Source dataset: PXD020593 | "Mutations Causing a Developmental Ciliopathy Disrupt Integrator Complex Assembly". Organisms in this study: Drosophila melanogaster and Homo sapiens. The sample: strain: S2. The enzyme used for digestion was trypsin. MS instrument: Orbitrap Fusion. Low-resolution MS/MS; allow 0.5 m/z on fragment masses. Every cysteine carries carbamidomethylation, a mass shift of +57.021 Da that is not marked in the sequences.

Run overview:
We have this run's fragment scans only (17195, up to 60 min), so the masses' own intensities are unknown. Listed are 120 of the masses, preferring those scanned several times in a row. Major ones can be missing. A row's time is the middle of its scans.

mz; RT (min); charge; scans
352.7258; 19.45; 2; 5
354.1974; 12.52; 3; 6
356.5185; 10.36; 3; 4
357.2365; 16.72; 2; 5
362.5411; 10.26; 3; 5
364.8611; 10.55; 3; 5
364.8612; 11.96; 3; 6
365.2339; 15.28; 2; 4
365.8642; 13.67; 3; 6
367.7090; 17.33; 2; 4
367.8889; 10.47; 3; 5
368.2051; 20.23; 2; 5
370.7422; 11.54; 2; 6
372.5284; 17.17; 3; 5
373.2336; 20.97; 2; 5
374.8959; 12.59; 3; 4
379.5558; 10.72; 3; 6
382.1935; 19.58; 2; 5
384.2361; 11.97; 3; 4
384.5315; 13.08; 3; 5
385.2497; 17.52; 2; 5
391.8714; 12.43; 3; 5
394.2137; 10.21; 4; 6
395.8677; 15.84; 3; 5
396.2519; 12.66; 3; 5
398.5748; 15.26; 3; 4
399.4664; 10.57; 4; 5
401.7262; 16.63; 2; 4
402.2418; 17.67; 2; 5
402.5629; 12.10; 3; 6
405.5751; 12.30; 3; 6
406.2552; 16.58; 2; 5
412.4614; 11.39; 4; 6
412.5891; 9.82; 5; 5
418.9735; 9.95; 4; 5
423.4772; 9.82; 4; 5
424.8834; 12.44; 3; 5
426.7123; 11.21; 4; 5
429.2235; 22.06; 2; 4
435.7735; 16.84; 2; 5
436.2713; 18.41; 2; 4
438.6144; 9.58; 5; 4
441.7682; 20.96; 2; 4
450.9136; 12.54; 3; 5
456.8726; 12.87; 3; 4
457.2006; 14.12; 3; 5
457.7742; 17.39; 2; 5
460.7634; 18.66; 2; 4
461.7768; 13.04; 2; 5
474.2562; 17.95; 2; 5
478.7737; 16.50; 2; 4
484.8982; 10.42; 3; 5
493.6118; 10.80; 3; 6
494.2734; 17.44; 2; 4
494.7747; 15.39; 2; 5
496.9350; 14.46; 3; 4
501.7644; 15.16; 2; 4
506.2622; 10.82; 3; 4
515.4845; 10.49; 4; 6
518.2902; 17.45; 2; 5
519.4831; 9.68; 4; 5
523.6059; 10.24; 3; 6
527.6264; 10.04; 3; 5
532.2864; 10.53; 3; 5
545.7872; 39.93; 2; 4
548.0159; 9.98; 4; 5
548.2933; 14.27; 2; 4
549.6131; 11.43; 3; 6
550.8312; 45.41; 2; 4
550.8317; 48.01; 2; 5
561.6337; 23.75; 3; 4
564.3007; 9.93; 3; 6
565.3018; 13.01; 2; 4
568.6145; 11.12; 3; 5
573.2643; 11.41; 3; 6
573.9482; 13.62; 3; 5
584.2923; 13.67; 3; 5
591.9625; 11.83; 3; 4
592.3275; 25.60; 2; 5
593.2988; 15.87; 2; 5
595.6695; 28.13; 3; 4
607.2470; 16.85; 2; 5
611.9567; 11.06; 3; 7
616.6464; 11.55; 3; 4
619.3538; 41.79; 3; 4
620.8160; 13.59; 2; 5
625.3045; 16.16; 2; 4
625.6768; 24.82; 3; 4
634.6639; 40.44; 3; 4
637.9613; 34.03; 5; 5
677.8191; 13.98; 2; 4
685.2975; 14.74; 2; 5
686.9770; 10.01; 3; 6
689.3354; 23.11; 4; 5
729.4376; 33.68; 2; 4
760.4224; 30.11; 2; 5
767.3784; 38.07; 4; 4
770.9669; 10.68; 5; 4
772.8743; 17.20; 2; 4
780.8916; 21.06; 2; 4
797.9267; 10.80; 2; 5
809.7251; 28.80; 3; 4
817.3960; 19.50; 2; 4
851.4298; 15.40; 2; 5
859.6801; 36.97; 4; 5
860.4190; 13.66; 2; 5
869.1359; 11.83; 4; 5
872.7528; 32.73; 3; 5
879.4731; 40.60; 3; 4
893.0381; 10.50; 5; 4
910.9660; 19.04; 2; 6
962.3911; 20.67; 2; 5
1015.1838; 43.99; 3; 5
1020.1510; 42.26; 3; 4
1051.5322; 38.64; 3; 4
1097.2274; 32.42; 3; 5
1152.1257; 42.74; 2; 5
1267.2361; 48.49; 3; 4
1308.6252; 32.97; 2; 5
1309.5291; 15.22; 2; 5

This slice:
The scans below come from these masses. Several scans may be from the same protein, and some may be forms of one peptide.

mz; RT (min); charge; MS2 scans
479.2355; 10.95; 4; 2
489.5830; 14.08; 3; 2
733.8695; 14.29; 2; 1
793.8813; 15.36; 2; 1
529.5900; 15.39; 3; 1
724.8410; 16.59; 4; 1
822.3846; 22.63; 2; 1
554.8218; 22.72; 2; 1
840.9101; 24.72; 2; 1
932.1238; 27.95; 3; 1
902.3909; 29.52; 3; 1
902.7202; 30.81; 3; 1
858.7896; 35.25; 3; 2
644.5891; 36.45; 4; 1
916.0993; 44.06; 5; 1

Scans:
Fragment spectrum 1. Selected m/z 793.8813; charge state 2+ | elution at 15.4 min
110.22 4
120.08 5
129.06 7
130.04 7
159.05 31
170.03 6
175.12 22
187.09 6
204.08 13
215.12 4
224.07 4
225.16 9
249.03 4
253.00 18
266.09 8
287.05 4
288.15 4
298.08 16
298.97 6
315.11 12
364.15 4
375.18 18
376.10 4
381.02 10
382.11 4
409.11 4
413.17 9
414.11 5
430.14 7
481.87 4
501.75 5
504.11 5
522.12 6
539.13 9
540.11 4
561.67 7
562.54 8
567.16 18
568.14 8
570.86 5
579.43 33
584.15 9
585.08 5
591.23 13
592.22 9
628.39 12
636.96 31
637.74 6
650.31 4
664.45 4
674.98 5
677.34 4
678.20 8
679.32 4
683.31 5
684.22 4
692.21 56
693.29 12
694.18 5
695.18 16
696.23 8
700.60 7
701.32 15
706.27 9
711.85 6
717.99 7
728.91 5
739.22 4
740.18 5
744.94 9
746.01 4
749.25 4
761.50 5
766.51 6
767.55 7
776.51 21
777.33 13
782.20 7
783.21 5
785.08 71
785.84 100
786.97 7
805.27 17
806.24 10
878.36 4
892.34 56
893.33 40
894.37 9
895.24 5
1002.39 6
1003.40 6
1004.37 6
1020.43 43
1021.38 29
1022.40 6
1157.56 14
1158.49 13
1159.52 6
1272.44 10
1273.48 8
Peak labels: 785.84 (precursor-NH3++), 785.08 (precursor-H2O++), 692.21 (y6+), 892.34 (y8+), 1020.43 (y9+), 893.33 (y8+ 13C), 579.43 (y10++), 636.96 (y11++), 1021.38 (y9+ 13C), 175.12 (y1+), 375.18 (y3+), 567.16 (b4+), 805.27 (y7+), 298.08 (b2-NH3+), 695.18 (b5+), 1157.56 (y10+), 591.23 (y5+), 1158.49 (y10+ 13C), 315.11 (b2+), 693.29 (y6+ 13C), 1272.44 (y11+), 806.24 (y7+ 13C), 539.13 (a4+), 413.17 (b3-NH3+), 696.23 (b5+ 13C), 568.14 (b4+ 13C), 678.20 (b5-NH3+), 1273.48 (y11+ 13C), 430.14 (b3+), 782.20 (b6+), 1003.40 (y9-NH3+), 1002.39 (y9-H2O+), 504.11 (y4+), 878.36 (b7-NH3+), 376.10 (y3+ 13C), 677.34 (b5-H2O+), 287.05 (a2+), 679.32 (b5-NH3+ 13C), 288.15 (y2+)
Candidates, best first:
1. WQDHQSLTSESLR | 99%
Source protein: LD35215p (Dmel\CG2129, Q9W3J4)

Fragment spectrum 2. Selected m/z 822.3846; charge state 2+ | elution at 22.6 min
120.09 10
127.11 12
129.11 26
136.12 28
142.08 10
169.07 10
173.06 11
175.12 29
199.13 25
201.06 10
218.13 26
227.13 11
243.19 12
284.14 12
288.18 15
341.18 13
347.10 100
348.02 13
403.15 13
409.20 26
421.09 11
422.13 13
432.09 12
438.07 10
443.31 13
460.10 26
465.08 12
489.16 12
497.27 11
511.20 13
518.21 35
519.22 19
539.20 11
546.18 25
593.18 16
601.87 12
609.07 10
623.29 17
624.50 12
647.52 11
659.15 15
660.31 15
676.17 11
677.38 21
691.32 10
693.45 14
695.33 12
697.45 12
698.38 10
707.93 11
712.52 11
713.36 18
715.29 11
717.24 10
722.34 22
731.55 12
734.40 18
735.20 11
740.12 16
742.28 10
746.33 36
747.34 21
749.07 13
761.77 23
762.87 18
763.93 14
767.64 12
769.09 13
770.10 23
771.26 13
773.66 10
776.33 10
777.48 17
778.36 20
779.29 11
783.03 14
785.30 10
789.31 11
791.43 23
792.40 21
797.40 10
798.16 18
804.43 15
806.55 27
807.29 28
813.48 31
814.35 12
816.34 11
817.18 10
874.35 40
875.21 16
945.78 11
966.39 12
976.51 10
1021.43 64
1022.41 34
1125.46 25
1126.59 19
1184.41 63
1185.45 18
Peak labels: 347.10 (b3+), 1021.43 (y8+), 1184.41 (y9+), 874.35 (y7+), 746.33 (y6+), 1022.41 (y8+ 13C), 813.48 (precursor-H2O++), 175.12 (y1+), 136.12 (imm(Y)), 460.10 (b4+), 218.13 (b2+), 409.20 (y3+), 546.18 (y4+), 770.10 (b6+), 747.34 (y6+ 13C), 1185.45 (y9+ 13C), 623.29 (b5+), 875.21 (y7+ 13C), 659.15 (y5+), 771.26 (b6+ 13C), 432.09 (a4+), 120.09 (imm(F))
Candidates, best first:
1. CGEIYFQSLHSFR | 99%
Source protein: LD35215p (Dmel\CG2129, Q9W3J4)

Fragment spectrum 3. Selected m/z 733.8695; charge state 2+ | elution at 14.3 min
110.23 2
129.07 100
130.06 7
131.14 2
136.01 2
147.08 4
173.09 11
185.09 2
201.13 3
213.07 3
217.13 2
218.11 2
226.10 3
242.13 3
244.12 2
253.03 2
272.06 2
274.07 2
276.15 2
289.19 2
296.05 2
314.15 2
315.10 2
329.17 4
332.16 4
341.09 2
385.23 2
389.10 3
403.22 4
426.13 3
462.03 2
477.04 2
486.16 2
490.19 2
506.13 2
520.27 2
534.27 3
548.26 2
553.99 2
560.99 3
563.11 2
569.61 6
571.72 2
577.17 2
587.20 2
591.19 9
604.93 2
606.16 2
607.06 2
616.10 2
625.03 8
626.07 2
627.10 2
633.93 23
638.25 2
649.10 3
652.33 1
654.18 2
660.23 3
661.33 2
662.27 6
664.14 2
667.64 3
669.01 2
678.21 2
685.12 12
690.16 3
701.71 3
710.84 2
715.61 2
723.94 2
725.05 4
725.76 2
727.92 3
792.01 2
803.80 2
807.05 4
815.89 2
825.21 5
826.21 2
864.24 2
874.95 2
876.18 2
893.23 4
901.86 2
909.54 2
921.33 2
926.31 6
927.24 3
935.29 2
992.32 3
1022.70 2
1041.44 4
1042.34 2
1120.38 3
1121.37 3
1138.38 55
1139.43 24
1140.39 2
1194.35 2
Peak labels: 129.07 (y1-H2O+), 1138.38 (y11+), 1139.43 (y11+ 13C), 633.93 (y12++), 173.09 (a2+), 591.19 (y6+), 926.31 (y9+), 662.27 (y7+), 147.08 (y1+), 1041.44 (y10+), 403.22 (y4+), 332.16 (y3+), 329.17 (b3+), 1120.38 (y11-H2O+), 927.24 (y9+ 13C), 426.13 (b4+), 534.27 (y5+), 218.11 (y2+), 136.01 (imm(Y)), 314.15 (y3-H2O+), 1042.34 (y10+ 13C)
Candidates, best first:
1. SLKPDTYAGMANAK | 99%
Source protein: LD35215p (Dmel\CG2129, Q9W3J4)

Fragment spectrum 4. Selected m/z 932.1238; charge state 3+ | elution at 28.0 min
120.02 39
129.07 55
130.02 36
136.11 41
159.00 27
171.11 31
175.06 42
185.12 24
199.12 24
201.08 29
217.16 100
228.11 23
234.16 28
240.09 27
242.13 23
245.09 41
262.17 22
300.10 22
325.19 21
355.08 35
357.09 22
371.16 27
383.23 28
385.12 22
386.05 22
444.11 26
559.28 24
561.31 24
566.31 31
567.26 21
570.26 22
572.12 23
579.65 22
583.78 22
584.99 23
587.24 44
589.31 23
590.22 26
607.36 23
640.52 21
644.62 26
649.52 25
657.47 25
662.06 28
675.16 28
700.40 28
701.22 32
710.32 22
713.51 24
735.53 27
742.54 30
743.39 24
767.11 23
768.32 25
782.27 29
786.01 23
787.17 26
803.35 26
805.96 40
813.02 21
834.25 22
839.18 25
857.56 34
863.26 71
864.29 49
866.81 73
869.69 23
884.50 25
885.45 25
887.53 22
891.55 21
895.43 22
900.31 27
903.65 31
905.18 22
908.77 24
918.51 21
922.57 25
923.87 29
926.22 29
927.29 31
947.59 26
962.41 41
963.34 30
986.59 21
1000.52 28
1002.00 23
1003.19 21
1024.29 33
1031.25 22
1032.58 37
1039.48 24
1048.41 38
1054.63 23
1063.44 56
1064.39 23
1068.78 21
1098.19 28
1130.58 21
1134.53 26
Peak labels: 217.16 (a2+), 866.81 (b16++), 863.26 (y7+), 1063.44 (y9+), 129.07 (y1-H2O+), 864.29 (y7+ 13C), 587.24 (y5+), 136.11 (imm(Y)), 245.09 (b2+), 962.41 (y8+), 120.02 (imm(F)), 1048.41 (b19++), 926.22 (precursor-H2O+++), 700.40 (y6+), 234.16 (y2+), 371.16 (y3+), 1134.53 (y10+), 1064.39 (y9+ 13C)
Candidates, best first:
1. MLSSLSIHQFMGVDNATVYLESHSK | 90%
Source protein: LD24355p (Dmel\CG3163, Q9W1C8)

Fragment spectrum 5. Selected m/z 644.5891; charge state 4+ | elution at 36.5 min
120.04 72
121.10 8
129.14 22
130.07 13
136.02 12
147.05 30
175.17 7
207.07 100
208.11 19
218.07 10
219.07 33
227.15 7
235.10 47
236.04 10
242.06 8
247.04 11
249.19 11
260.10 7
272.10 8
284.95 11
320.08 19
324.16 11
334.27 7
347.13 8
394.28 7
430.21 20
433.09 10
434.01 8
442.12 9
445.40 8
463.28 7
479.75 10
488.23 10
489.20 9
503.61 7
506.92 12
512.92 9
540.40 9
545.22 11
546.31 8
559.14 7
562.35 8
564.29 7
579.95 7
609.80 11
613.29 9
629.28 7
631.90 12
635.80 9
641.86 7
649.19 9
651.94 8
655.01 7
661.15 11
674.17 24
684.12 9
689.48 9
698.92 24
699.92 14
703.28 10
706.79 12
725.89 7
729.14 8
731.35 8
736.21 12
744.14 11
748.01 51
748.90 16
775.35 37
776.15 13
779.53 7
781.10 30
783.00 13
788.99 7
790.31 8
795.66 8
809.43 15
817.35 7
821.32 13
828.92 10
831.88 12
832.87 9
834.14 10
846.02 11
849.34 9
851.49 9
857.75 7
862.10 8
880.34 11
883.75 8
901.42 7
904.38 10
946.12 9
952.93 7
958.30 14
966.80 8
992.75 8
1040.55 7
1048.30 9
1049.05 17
Peak labels: 207.07 (a2+), 120.04 (imm(F)), 748.01 (y19+++), 235.10 (b2+), 775.35 (y13++), 147.05 (y1+), 674.17 (y6+), 430.21 (y4+), 809.43 (b14++), 958.30 (y8+), 821.32 (y7+), 831.88 (y14++), 706.79 (y12++), 631.90 (b11++), 545.22 (y5+), 1048.30 (y18++), 242.06 (y2-H2O+), 260.10 (y2+), 334.27 (b3+), 463.28 (b4-H2O+)
Candidates, best first:
1. SFVFGDFLLHVQNIHFEN[Deamidated]GLLK | 98%
Source protein: LD35215p (Dmel\CG2129, Q9W3J4)

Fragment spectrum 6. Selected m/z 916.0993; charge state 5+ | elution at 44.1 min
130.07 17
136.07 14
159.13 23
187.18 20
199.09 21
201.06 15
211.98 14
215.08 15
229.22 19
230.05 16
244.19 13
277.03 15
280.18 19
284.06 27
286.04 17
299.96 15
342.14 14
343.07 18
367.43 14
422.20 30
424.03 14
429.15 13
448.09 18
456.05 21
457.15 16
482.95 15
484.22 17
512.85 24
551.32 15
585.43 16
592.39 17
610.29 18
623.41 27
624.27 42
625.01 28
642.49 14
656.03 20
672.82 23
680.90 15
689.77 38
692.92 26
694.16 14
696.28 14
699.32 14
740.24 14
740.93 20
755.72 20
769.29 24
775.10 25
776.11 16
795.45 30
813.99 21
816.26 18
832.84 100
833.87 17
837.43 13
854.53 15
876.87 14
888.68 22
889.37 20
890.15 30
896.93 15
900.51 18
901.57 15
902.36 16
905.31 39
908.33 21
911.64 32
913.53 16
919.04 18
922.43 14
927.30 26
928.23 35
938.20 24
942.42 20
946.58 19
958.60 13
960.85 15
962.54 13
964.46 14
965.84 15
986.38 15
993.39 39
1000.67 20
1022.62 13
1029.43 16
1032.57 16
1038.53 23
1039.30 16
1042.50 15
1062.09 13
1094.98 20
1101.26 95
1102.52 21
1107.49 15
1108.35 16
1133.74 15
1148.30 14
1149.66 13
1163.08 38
Peak labels: no ion series assigned
Candidates, best first: unassigned

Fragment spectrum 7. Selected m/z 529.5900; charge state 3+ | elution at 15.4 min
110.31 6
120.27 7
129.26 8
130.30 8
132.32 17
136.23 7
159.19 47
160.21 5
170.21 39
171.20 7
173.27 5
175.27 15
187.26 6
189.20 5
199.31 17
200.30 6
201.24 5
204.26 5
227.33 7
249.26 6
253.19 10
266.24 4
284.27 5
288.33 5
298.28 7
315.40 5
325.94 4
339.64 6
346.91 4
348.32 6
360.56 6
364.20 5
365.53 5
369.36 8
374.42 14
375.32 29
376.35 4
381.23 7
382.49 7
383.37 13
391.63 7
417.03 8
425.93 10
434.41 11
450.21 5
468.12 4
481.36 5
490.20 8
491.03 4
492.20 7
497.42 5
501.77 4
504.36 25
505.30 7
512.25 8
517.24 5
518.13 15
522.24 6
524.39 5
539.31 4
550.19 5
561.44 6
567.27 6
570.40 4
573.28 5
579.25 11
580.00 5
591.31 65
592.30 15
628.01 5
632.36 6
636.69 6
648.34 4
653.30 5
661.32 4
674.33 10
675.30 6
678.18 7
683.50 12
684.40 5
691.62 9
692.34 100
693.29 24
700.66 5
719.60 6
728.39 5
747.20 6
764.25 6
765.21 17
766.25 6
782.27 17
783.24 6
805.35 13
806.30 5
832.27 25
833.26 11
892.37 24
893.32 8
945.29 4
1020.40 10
The same neutral mass as scan 1, in a different charge state and at about the same time. The peaks in common include that scan's y3+, y4+, y5+, y6+, y7+, y8+, y9+ and y10++.
Peak labels: 692.34 (y6+), 591.31 (y5+), 159.19 (imm(W)), 375.32 (y3+), 504.36 (y4+), 693.29 (y6+ 13C), 892.37 (y8+), 782.27 (b6+), 175.27 (y1+), 592.30 (y5+ 13C), 805.35 (y7+), 579.25 (y10++), 1020.40 (y9+), 893.32 (y8+ 13C), 505.30 (y4+ 13C), 783.24 (b6+ 13C), 567.27 (b4+), 806.30 (y7+ 13C), 288.33 (y2+), 376.35 (y3+ 13C)
Candidates, best first:
1. WQDHQSLTSESLR | 99%
Source protein: LD35215p (Dmel\CG2129, Q9W3J4)

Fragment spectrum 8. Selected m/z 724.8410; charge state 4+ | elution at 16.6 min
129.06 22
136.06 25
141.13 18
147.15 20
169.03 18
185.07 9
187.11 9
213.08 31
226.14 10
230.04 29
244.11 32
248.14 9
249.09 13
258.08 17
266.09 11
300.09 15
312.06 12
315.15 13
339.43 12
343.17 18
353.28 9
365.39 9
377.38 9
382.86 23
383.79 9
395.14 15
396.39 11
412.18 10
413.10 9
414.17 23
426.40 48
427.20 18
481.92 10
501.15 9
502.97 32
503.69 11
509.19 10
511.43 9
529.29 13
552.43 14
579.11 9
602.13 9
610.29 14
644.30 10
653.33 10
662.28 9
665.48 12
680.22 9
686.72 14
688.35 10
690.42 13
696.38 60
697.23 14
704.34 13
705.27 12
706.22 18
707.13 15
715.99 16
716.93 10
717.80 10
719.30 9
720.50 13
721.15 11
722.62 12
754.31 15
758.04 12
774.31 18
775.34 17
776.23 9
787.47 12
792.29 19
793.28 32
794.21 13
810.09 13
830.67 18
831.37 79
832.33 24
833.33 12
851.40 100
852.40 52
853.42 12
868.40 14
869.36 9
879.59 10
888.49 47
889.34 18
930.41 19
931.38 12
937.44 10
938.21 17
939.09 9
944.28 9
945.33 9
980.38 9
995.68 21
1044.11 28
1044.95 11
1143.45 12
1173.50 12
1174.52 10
Peak labels: 851.40 (y8+), 831.37 (y15++), 696.38 (y19+++), 852.40 (y8+ 13C), 426.40 (y8++), 888.49 (y16++), 793.28 (b7-NH3+), 1044.11 (y19++), 136.06 (imm(Y)), 414.17 (y4+), 129.06 (y1-H2O+), 995.68 (y18++), 147.15 (y1+), 792.29 (b7-H2O+), 343.17 (y3+), 938.21 (y17++), 754.31 (y7+), 610.29 (b5+), 720.50 (precursor-H2O++++), 794.21 (b7-NH3+ 13C), 529.29 (y5+), 787.47 (y14++), 1143.45 (y10+), 266.09 (b2+), 509.19 (b4+), 980.38 (y9+), 662.28 (b12++)
Candidates, best first:
1. QHKDTLSPDVDSEDADYEPPKDAPVK | 99%
Source protein: LD35215p (Dmel\CG2129, Q9W3J4)

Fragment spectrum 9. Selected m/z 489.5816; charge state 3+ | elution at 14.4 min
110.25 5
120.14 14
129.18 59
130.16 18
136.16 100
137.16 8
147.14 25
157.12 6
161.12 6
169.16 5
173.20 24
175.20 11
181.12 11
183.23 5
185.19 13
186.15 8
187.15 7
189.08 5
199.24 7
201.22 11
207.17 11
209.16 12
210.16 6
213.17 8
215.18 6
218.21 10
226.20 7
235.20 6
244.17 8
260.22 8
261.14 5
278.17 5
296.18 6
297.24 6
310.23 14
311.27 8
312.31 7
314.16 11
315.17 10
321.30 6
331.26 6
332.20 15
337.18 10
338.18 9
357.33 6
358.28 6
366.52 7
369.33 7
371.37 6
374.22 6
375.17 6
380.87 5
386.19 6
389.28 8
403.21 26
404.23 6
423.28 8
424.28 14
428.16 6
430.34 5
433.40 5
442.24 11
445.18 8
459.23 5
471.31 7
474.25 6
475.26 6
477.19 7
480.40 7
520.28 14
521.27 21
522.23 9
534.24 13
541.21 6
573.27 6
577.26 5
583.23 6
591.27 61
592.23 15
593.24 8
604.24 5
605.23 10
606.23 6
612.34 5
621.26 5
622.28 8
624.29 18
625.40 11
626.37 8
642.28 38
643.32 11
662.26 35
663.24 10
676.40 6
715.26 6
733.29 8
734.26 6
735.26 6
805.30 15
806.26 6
The same neutral mass as scan 3, at another charge and at about the same time. Recurring here: that scan's y1+, y2+, y3+, y4+, y5+, y6+ and y7+.
Peak labels: 136.16 (imm(Y)), 591.27 (y6+), 642.28 (b6+), 662.26 (y7+), 403.21 (y4+), 147.14 (y1+), 173.20 (a2+), 521.27 (y10++), 624.29 (b6-H2O+), 592.23 (y6+ 13C), 805.30 (b7+), 332.20 (y3+), 534.24 (y5+), 314.16 (y3-H2O+), 643.32 (b6+ 13C), 663.24 (y7+ 13C), 218.21 (y2+), 404.23 (y4+ 13C), 806.26 (b7+ 13C), 386.19 (y4-NH3+), 541.21 (b5+), 573.27 (y6-H2O+)
Candidates, best first:
1. SLKPDTYAGMANAK | 99%
Source protein: LD35215p (Dmel\CG2129, Q9W3J4)

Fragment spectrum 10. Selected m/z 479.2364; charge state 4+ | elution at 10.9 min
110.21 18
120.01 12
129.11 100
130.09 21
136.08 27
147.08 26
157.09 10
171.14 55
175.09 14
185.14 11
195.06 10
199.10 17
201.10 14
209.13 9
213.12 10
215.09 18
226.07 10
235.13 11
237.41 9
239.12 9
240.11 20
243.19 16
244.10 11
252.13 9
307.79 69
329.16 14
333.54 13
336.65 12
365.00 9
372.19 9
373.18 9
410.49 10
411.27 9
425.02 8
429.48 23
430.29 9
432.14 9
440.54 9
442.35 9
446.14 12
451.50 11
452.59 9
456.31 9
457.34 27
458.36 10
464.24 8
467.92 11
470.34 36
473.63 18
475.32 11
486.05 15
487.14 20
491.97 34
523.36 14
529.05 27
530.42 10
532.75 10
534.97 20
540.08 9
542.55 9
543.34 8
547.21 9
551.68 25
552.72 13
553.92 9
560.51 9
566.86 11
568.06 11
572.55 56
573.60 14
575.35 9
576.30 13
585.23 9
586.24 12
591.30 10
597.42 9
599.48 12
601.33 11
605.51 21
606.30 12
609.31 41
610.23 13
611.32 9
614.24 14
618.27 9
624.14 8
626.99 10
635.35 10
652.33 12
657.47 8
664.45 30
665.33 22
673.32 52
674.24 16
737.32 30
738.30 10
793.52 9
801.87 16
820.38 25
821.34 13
Peak labels: 307.79 (y5++), 171.14 (a2+), 673.32 (y11++), 609.31 (y10++), 491.97 (y12+++), 737.32 (y12++), 199.10 (b2+), 801.87 (y13++), 614.24 (y5+), 175.09 (y1+), 329.16 (y3+)
Candidates, best first:
1. VVLEKQDEDEDERPGR | 99%
Source protein: LD35215p (Dmel\CG2129, Q9W3J4)

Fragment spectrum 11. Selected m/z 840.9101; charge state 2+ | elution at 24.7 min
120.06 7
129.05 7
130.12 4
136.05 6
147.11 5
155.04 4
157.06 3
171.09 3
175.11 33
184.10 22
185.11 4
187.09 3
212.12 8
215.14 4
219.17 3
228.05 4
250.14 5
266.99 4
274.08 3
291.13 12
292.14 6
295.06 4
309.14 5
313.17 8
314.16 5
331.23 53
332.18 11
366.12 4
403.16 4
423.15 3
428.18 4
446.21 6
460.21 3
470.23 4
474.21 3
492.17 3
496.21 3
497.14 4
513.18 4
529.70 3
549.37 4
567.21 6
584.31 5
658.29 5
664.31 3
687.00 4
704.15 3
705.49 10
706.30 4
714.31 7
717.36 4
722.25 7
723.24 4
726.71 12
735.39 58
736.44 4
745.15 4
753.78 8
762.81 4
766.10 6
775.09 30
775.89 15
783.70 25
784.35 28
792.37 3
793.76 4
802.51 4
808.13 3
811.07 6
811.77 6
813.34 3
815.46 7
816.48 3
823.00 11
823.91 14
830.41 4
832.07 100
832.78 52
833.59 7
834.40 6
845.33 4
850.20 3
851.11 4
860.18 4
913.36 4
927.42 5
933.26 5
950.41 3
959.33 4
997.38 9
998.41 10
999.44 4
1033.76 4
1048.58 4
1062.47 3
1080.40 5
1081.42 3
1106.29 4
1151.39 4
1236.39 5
Peak labels: 832.07 (precursor-H2O++), 735.39 (y12++), 331.23 (y2+), 832.78 (precursor-NH3++), 175.11 (y1+), 775.09 (y13-H2O++), 784.35 (y13++), 184.10 (a2+), 291.13 (b3-H2O+), 705.49 (y5-NH3+), 753.78 (b13++), 212.12 (b2+), 313.17 (y2-H2O+), 722.25 (y5+), 714.31 (b7-NH3+), 120.06 (imm(F)), 446.21 (y3+), 567.21 (b6-NH3+), 309.14 (b3+), 584.31 (b6+), 513.18 (b5+), 366.12 (b4+), 830.41 (b8+), 959.33 (b9+), 723.24 (y5+ 13C), 706.30 (y5-NH3+ 13C), 496.21 (b5-NH3+), 950.41 (y7+), 813.34 (b8-NH3+), 157.06 (y1-H2O+)
Candidates, best first:
1. NPPGFAFVEFEDRR | 99%
Source protein: RNA-binding protein 1 (Rbp1, Q02427)

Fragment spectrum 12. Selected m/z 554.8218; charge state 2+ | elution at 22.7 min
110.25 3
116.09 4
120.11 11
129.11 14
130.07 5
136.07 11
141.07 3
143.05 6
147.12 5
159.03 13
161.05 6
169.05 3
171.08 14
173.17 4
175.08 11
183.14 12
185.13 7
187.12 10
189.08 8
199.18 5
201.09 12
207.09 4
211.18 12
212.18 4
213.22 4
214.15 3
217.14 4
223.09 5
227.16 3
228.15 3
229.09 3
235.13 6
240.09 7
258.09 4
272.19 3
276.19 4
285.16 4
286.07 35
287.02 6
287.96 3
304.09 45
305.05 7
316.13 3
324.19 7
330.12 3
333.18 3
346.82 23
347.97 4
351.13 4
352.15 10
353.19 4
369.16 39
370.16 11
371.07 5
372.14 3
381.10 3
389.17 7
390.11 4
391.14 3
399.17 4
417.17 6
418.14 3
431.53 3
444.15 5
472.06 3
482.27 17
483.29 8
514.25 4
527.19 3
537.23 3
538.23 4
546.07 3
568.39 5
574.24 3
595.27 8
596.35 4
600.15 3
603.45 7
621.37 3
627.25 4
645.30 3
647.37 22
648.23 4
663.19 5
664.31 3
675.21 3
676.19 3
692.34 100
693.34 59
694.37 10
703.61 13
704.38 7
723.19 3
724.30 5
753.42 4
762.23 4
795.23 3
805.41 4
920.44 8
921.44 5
Peak labels: 692.34 (y6+), 693.34 (y6+ 13C), 304.09 (b3+), 369.16 (y3+), 286.07 (b3-H2O+), 346.82 (y6++), 482.27 (y4+), 171.08 (b2-H2O+), 175.08 (y1+), 370.16 (y3+ 13C), 352.15 (y3-NH3+), 189.08 (b2+), 595.27 (y5+), 920.44 (y8+), 389.17 (a4+), 161.05 (a2+), 417.17 (b4+), 921.44 (y8+ 13C), 627.25 (b6+), 399.17 (b4-H2O+), 805.41 (y7+), 514.25 (b5+), 351.13 (y3-H2O+), 272.19 (y2+)
Candidates, best first:
1. STDLPIIPPR | 99%
Source protein: LD06557p (mip40, Q7K159)

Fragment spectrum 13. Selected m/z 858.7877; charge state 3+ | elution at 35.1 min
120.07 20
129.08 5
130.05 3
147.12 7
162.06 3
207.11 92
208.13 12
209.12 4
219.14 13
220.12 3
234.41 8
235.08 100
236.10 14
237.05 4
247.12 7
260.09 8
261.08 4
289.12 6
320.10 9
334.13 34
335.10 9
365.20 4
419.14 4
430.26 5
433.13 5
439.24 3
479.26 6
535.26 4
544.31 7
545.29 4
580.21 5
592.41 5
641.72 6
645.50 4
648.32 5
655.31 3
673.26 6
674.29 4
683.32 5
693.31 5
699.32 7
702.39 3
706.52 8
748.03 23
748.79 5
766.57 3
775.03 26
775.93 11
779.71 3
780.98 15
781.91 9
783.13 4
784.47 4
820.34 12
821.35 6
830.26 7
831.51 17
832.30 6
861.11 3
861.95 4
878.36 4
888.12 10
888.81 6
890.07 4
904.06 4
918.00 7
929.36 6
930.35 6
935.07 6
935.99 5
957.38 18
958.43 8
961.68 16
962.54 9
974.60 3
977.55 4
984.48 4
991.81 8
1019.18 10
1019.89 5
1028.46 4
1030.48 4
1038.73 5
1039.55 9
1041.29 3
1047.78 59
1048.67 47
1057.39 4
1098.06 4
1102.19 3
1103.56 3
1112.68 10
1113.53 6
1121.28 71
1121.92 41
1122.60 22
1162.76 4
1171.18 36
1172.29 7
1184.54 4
Relative to scan 5, the neutral mass is about 0.99 Da lighter. The peaks in common include scan 5's b3+, y1+, y2+, y4+, y12++, y13++, y14++ and y19+++.
Peak labels: 235.08 (b2+), 207.11 (a2+), 1121.28 (y19++), 1047.78 (y18++), 334.13 (b3+), 775.03 (y13++), 748.03 (y19+++), 120.07 (imm(F)), 957.38 (y8+), 831.51 (y14++), 961.68 (y16++), 780.98 (y20+++), 820.34 (y7+), 888.12 (y15++), 1019.18 (y17++), 958.43 (y8+ 13C), 706.52 (y12++), 260.09 (y2+), 544.31 (y5+), 147.12 (y1+), 673.26 (y6+), 821.35 (y7+ 13C), 430.26 (y4+), 1184.54 (y10+), 655.31 (y6-H2O+)
Candidates, best first:
1. SFVFGDFLLHVQNIHFENGLLK | 99%
Source protein: LD35215p (Dmel\CG2129, Q9W3J4)

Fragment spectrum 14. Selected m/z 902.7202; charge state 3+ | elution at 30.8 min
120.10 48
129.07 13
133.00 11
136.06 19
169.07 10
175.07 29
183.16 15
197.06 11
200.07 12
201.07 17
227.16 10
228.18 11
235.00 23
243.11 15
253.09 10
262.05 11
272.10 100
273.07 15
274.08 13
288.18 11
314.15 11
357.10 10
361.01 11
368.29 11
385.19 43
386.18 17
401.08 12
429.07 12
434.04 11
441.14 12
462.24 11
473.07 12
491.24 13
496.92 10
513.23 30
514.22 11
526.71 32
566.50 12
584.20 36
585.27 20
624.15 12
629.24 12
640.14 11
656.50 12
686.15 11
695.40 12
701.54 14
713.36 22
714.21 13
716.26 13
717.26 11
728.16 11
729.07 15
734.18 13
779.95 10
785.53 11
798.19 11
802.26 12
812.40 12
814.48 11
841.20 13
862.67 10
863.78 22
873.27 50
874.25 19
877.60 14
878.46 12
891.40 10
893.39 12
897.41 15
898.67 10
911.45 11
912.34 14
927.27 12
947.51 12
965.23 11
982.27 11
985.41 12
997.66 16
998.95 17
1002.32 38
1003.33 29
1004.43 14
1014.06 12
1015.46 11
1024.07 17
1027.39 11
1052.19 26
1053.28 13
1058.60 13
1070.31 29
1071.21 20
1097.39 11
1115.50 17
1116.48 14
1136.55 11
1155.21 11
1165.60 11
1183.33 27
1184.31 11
Peak labels: 272.10 (y2+), 873.27 (y7+), 120.10 (imm(F)), 385.19 (y3+), 1002.32 (y8+), 584.20 (y5+), 513.23 (y4+), 175.07 (y1+), 1003.33 (y8+ 13C), 1070.31 (b11+), 1183.33 (b12+), 235.00 (b2-H2O+), 713.36 (y6+), 1071.21 (b11+ 13C), 874.25 (y7+ 13C), 1115.50 (y9+), 1116.48 (y9+ 13C), 714.21 (y6+ 13C), 716.26 (b14++), 985.41 (y8-NH3+), 982.27 (b10-NH3+), 514.22 (y4+ 13C), 1184.31 (b12+ 13C), 1097.39 (b20++ or y9-H2O+), 798.19 (b7+), 253.09 (b2+)
Candidates, best first:
1. DHDN[Deamidated]GEEGGSAIFTCLECEAQLPR | 90%
Source protein: LD35215p (Dmel\CG2129, Q9W3J4)

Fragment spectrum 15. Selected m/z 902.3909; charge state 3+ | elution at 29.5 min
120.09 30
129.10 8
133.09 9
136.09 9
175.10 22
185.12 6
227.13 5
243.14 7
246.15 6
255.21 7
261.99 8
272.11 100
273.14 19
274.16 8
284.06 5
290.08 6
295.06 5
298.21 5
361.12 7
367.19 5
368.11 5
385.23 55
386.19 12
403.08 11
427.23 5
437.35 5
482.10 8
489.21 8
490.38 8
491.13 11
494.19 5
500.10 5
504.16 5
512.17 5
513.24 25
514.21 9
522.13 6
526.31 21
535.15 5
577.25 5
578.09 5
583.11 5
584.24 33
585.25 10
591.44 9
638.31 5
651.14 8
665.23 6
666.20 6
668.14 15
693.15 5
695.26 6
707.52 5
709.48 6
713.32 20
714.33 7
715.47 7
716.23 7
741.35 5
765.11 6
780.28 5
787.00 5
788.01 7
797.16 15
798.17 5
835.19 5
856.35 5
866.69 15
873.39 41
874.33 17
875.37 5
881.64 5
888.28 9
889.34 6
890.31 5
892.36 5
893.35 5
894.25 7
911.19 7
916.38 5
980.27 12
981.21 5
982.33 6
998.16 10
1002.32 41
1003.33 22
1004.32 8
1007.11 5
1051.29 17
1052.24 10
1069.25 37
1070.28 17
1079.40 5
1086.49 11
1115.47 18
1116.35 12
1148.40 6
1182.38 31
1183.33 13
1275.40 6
Against scan 14, the neutral mass is about 0.99 Da lighter. Shared peaks include that scan's y2+, y3+, y4+, y5+, y6+, y7+, y8+ and y9+.
Peak labels: 272.11 (y2+), 385.23 (y3+), 1002.32 (y8+), 873.39 (y7+), 1069.25 (b11+), 584.24 (y5+), 1182.38 (b12+), 120.09 (imm(F)), 513.24 (y4+), 1003.33 (y8+ 13C), 175.10 (y1+), 713.32 (y6+), 1115.47 (y9+), 874.33 (y7+ 13C), 1070.28 (b11+ 13C), 1051.29 (b11-H2O+), 797.16 (b7+), 668.14 (b6+), 1183.33 (b12+ 13C), 1116.35 (y9+ 13C), 386.19 (y3+ 13C), 980.27 (b10-H2O+), 998.16 (b10+), 585.25 (y5+ 13C), 514.21 (y4+ 13C), 482.10 (b4+), 651.14 (b6-NH3+), 714.33 (y6+ 13C), 911.19 (b9+), 894.25 (b9-NH3+), 695.26 (y6-H2O+), 522.13 (b5-NH3+), 665.23 (b13++), 535.15 (b11++), 798.17 (b7+ 13C), 367.19 (y3-H2O+), 856.35 (y7-NH3+)
Candidates, best first:
1. DHDNGEEGGSAIFTCLECEAQLPR | 99%
Source protein: LD35215p (Dmel\CG2129, Q9W3J4)

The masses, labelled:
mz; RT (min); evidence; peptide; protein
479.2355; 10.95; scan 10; VVLEKQDEDEDERPGR; LD35215p (Q9W3J4)
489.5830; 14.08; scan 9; SLKPDTYAGMANAK; LD35215p (Q9W3J4)
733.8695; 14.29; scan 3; SLKPDTYAGMANAK; LD35215p (Q9W3J4)
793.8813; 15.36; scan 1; WQDHQSLTSESLR; LD35215p (Q9W3J4)
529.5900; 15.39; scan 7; WQDHQSLTSESLR; LD35215p (Q9W3J4)
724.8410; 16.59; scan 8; QHKDTLSPDVDSEDADYEPPKDAPVK; LD35215p (Q9W3J4)
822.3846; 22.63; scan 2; CGEIYFQSLHSFR; LD35215p (Q9W3J4)
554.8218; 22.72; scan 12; STDLPIIPPR; mip40
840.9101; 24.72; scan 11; NPPGFAFVEFEDRR; Rbp1
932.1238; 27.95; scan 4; MLSSLSIHQFMGVDNATVYLESHSK; LD24355p (Q9W1C8)
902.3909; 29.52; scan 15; DHDNGEEGGSAIFTCLECEAQLPR; LD35215p (Q9W3J4)
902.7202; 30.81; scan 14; DHDN[Deamidated]GEEGGSAIFTCLECEAQLPR; LD35215p (Q9W3J4)
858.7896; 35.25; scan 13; SFVFGDFLLHVQNIHFENGLLK; LD35215p (Q9W3J4)
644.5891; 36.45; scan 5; SFVFGDFLLHVQNIHFEN[Deamidated]GLLK; LD35215p (Q9W3J4)
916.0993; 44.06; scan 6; not assigned; -

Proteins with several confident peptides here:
- Scans 1, 2, 3, 5, 7, 8, 9, 10, 13, 14 and 15: 7 peptides of LD35215p (Dmel\CG2129, Q9W3J4). These scans cover residues 4-30, 40-61, 112-127, 132-144, 203-228 and 256-279 of its 465 residues.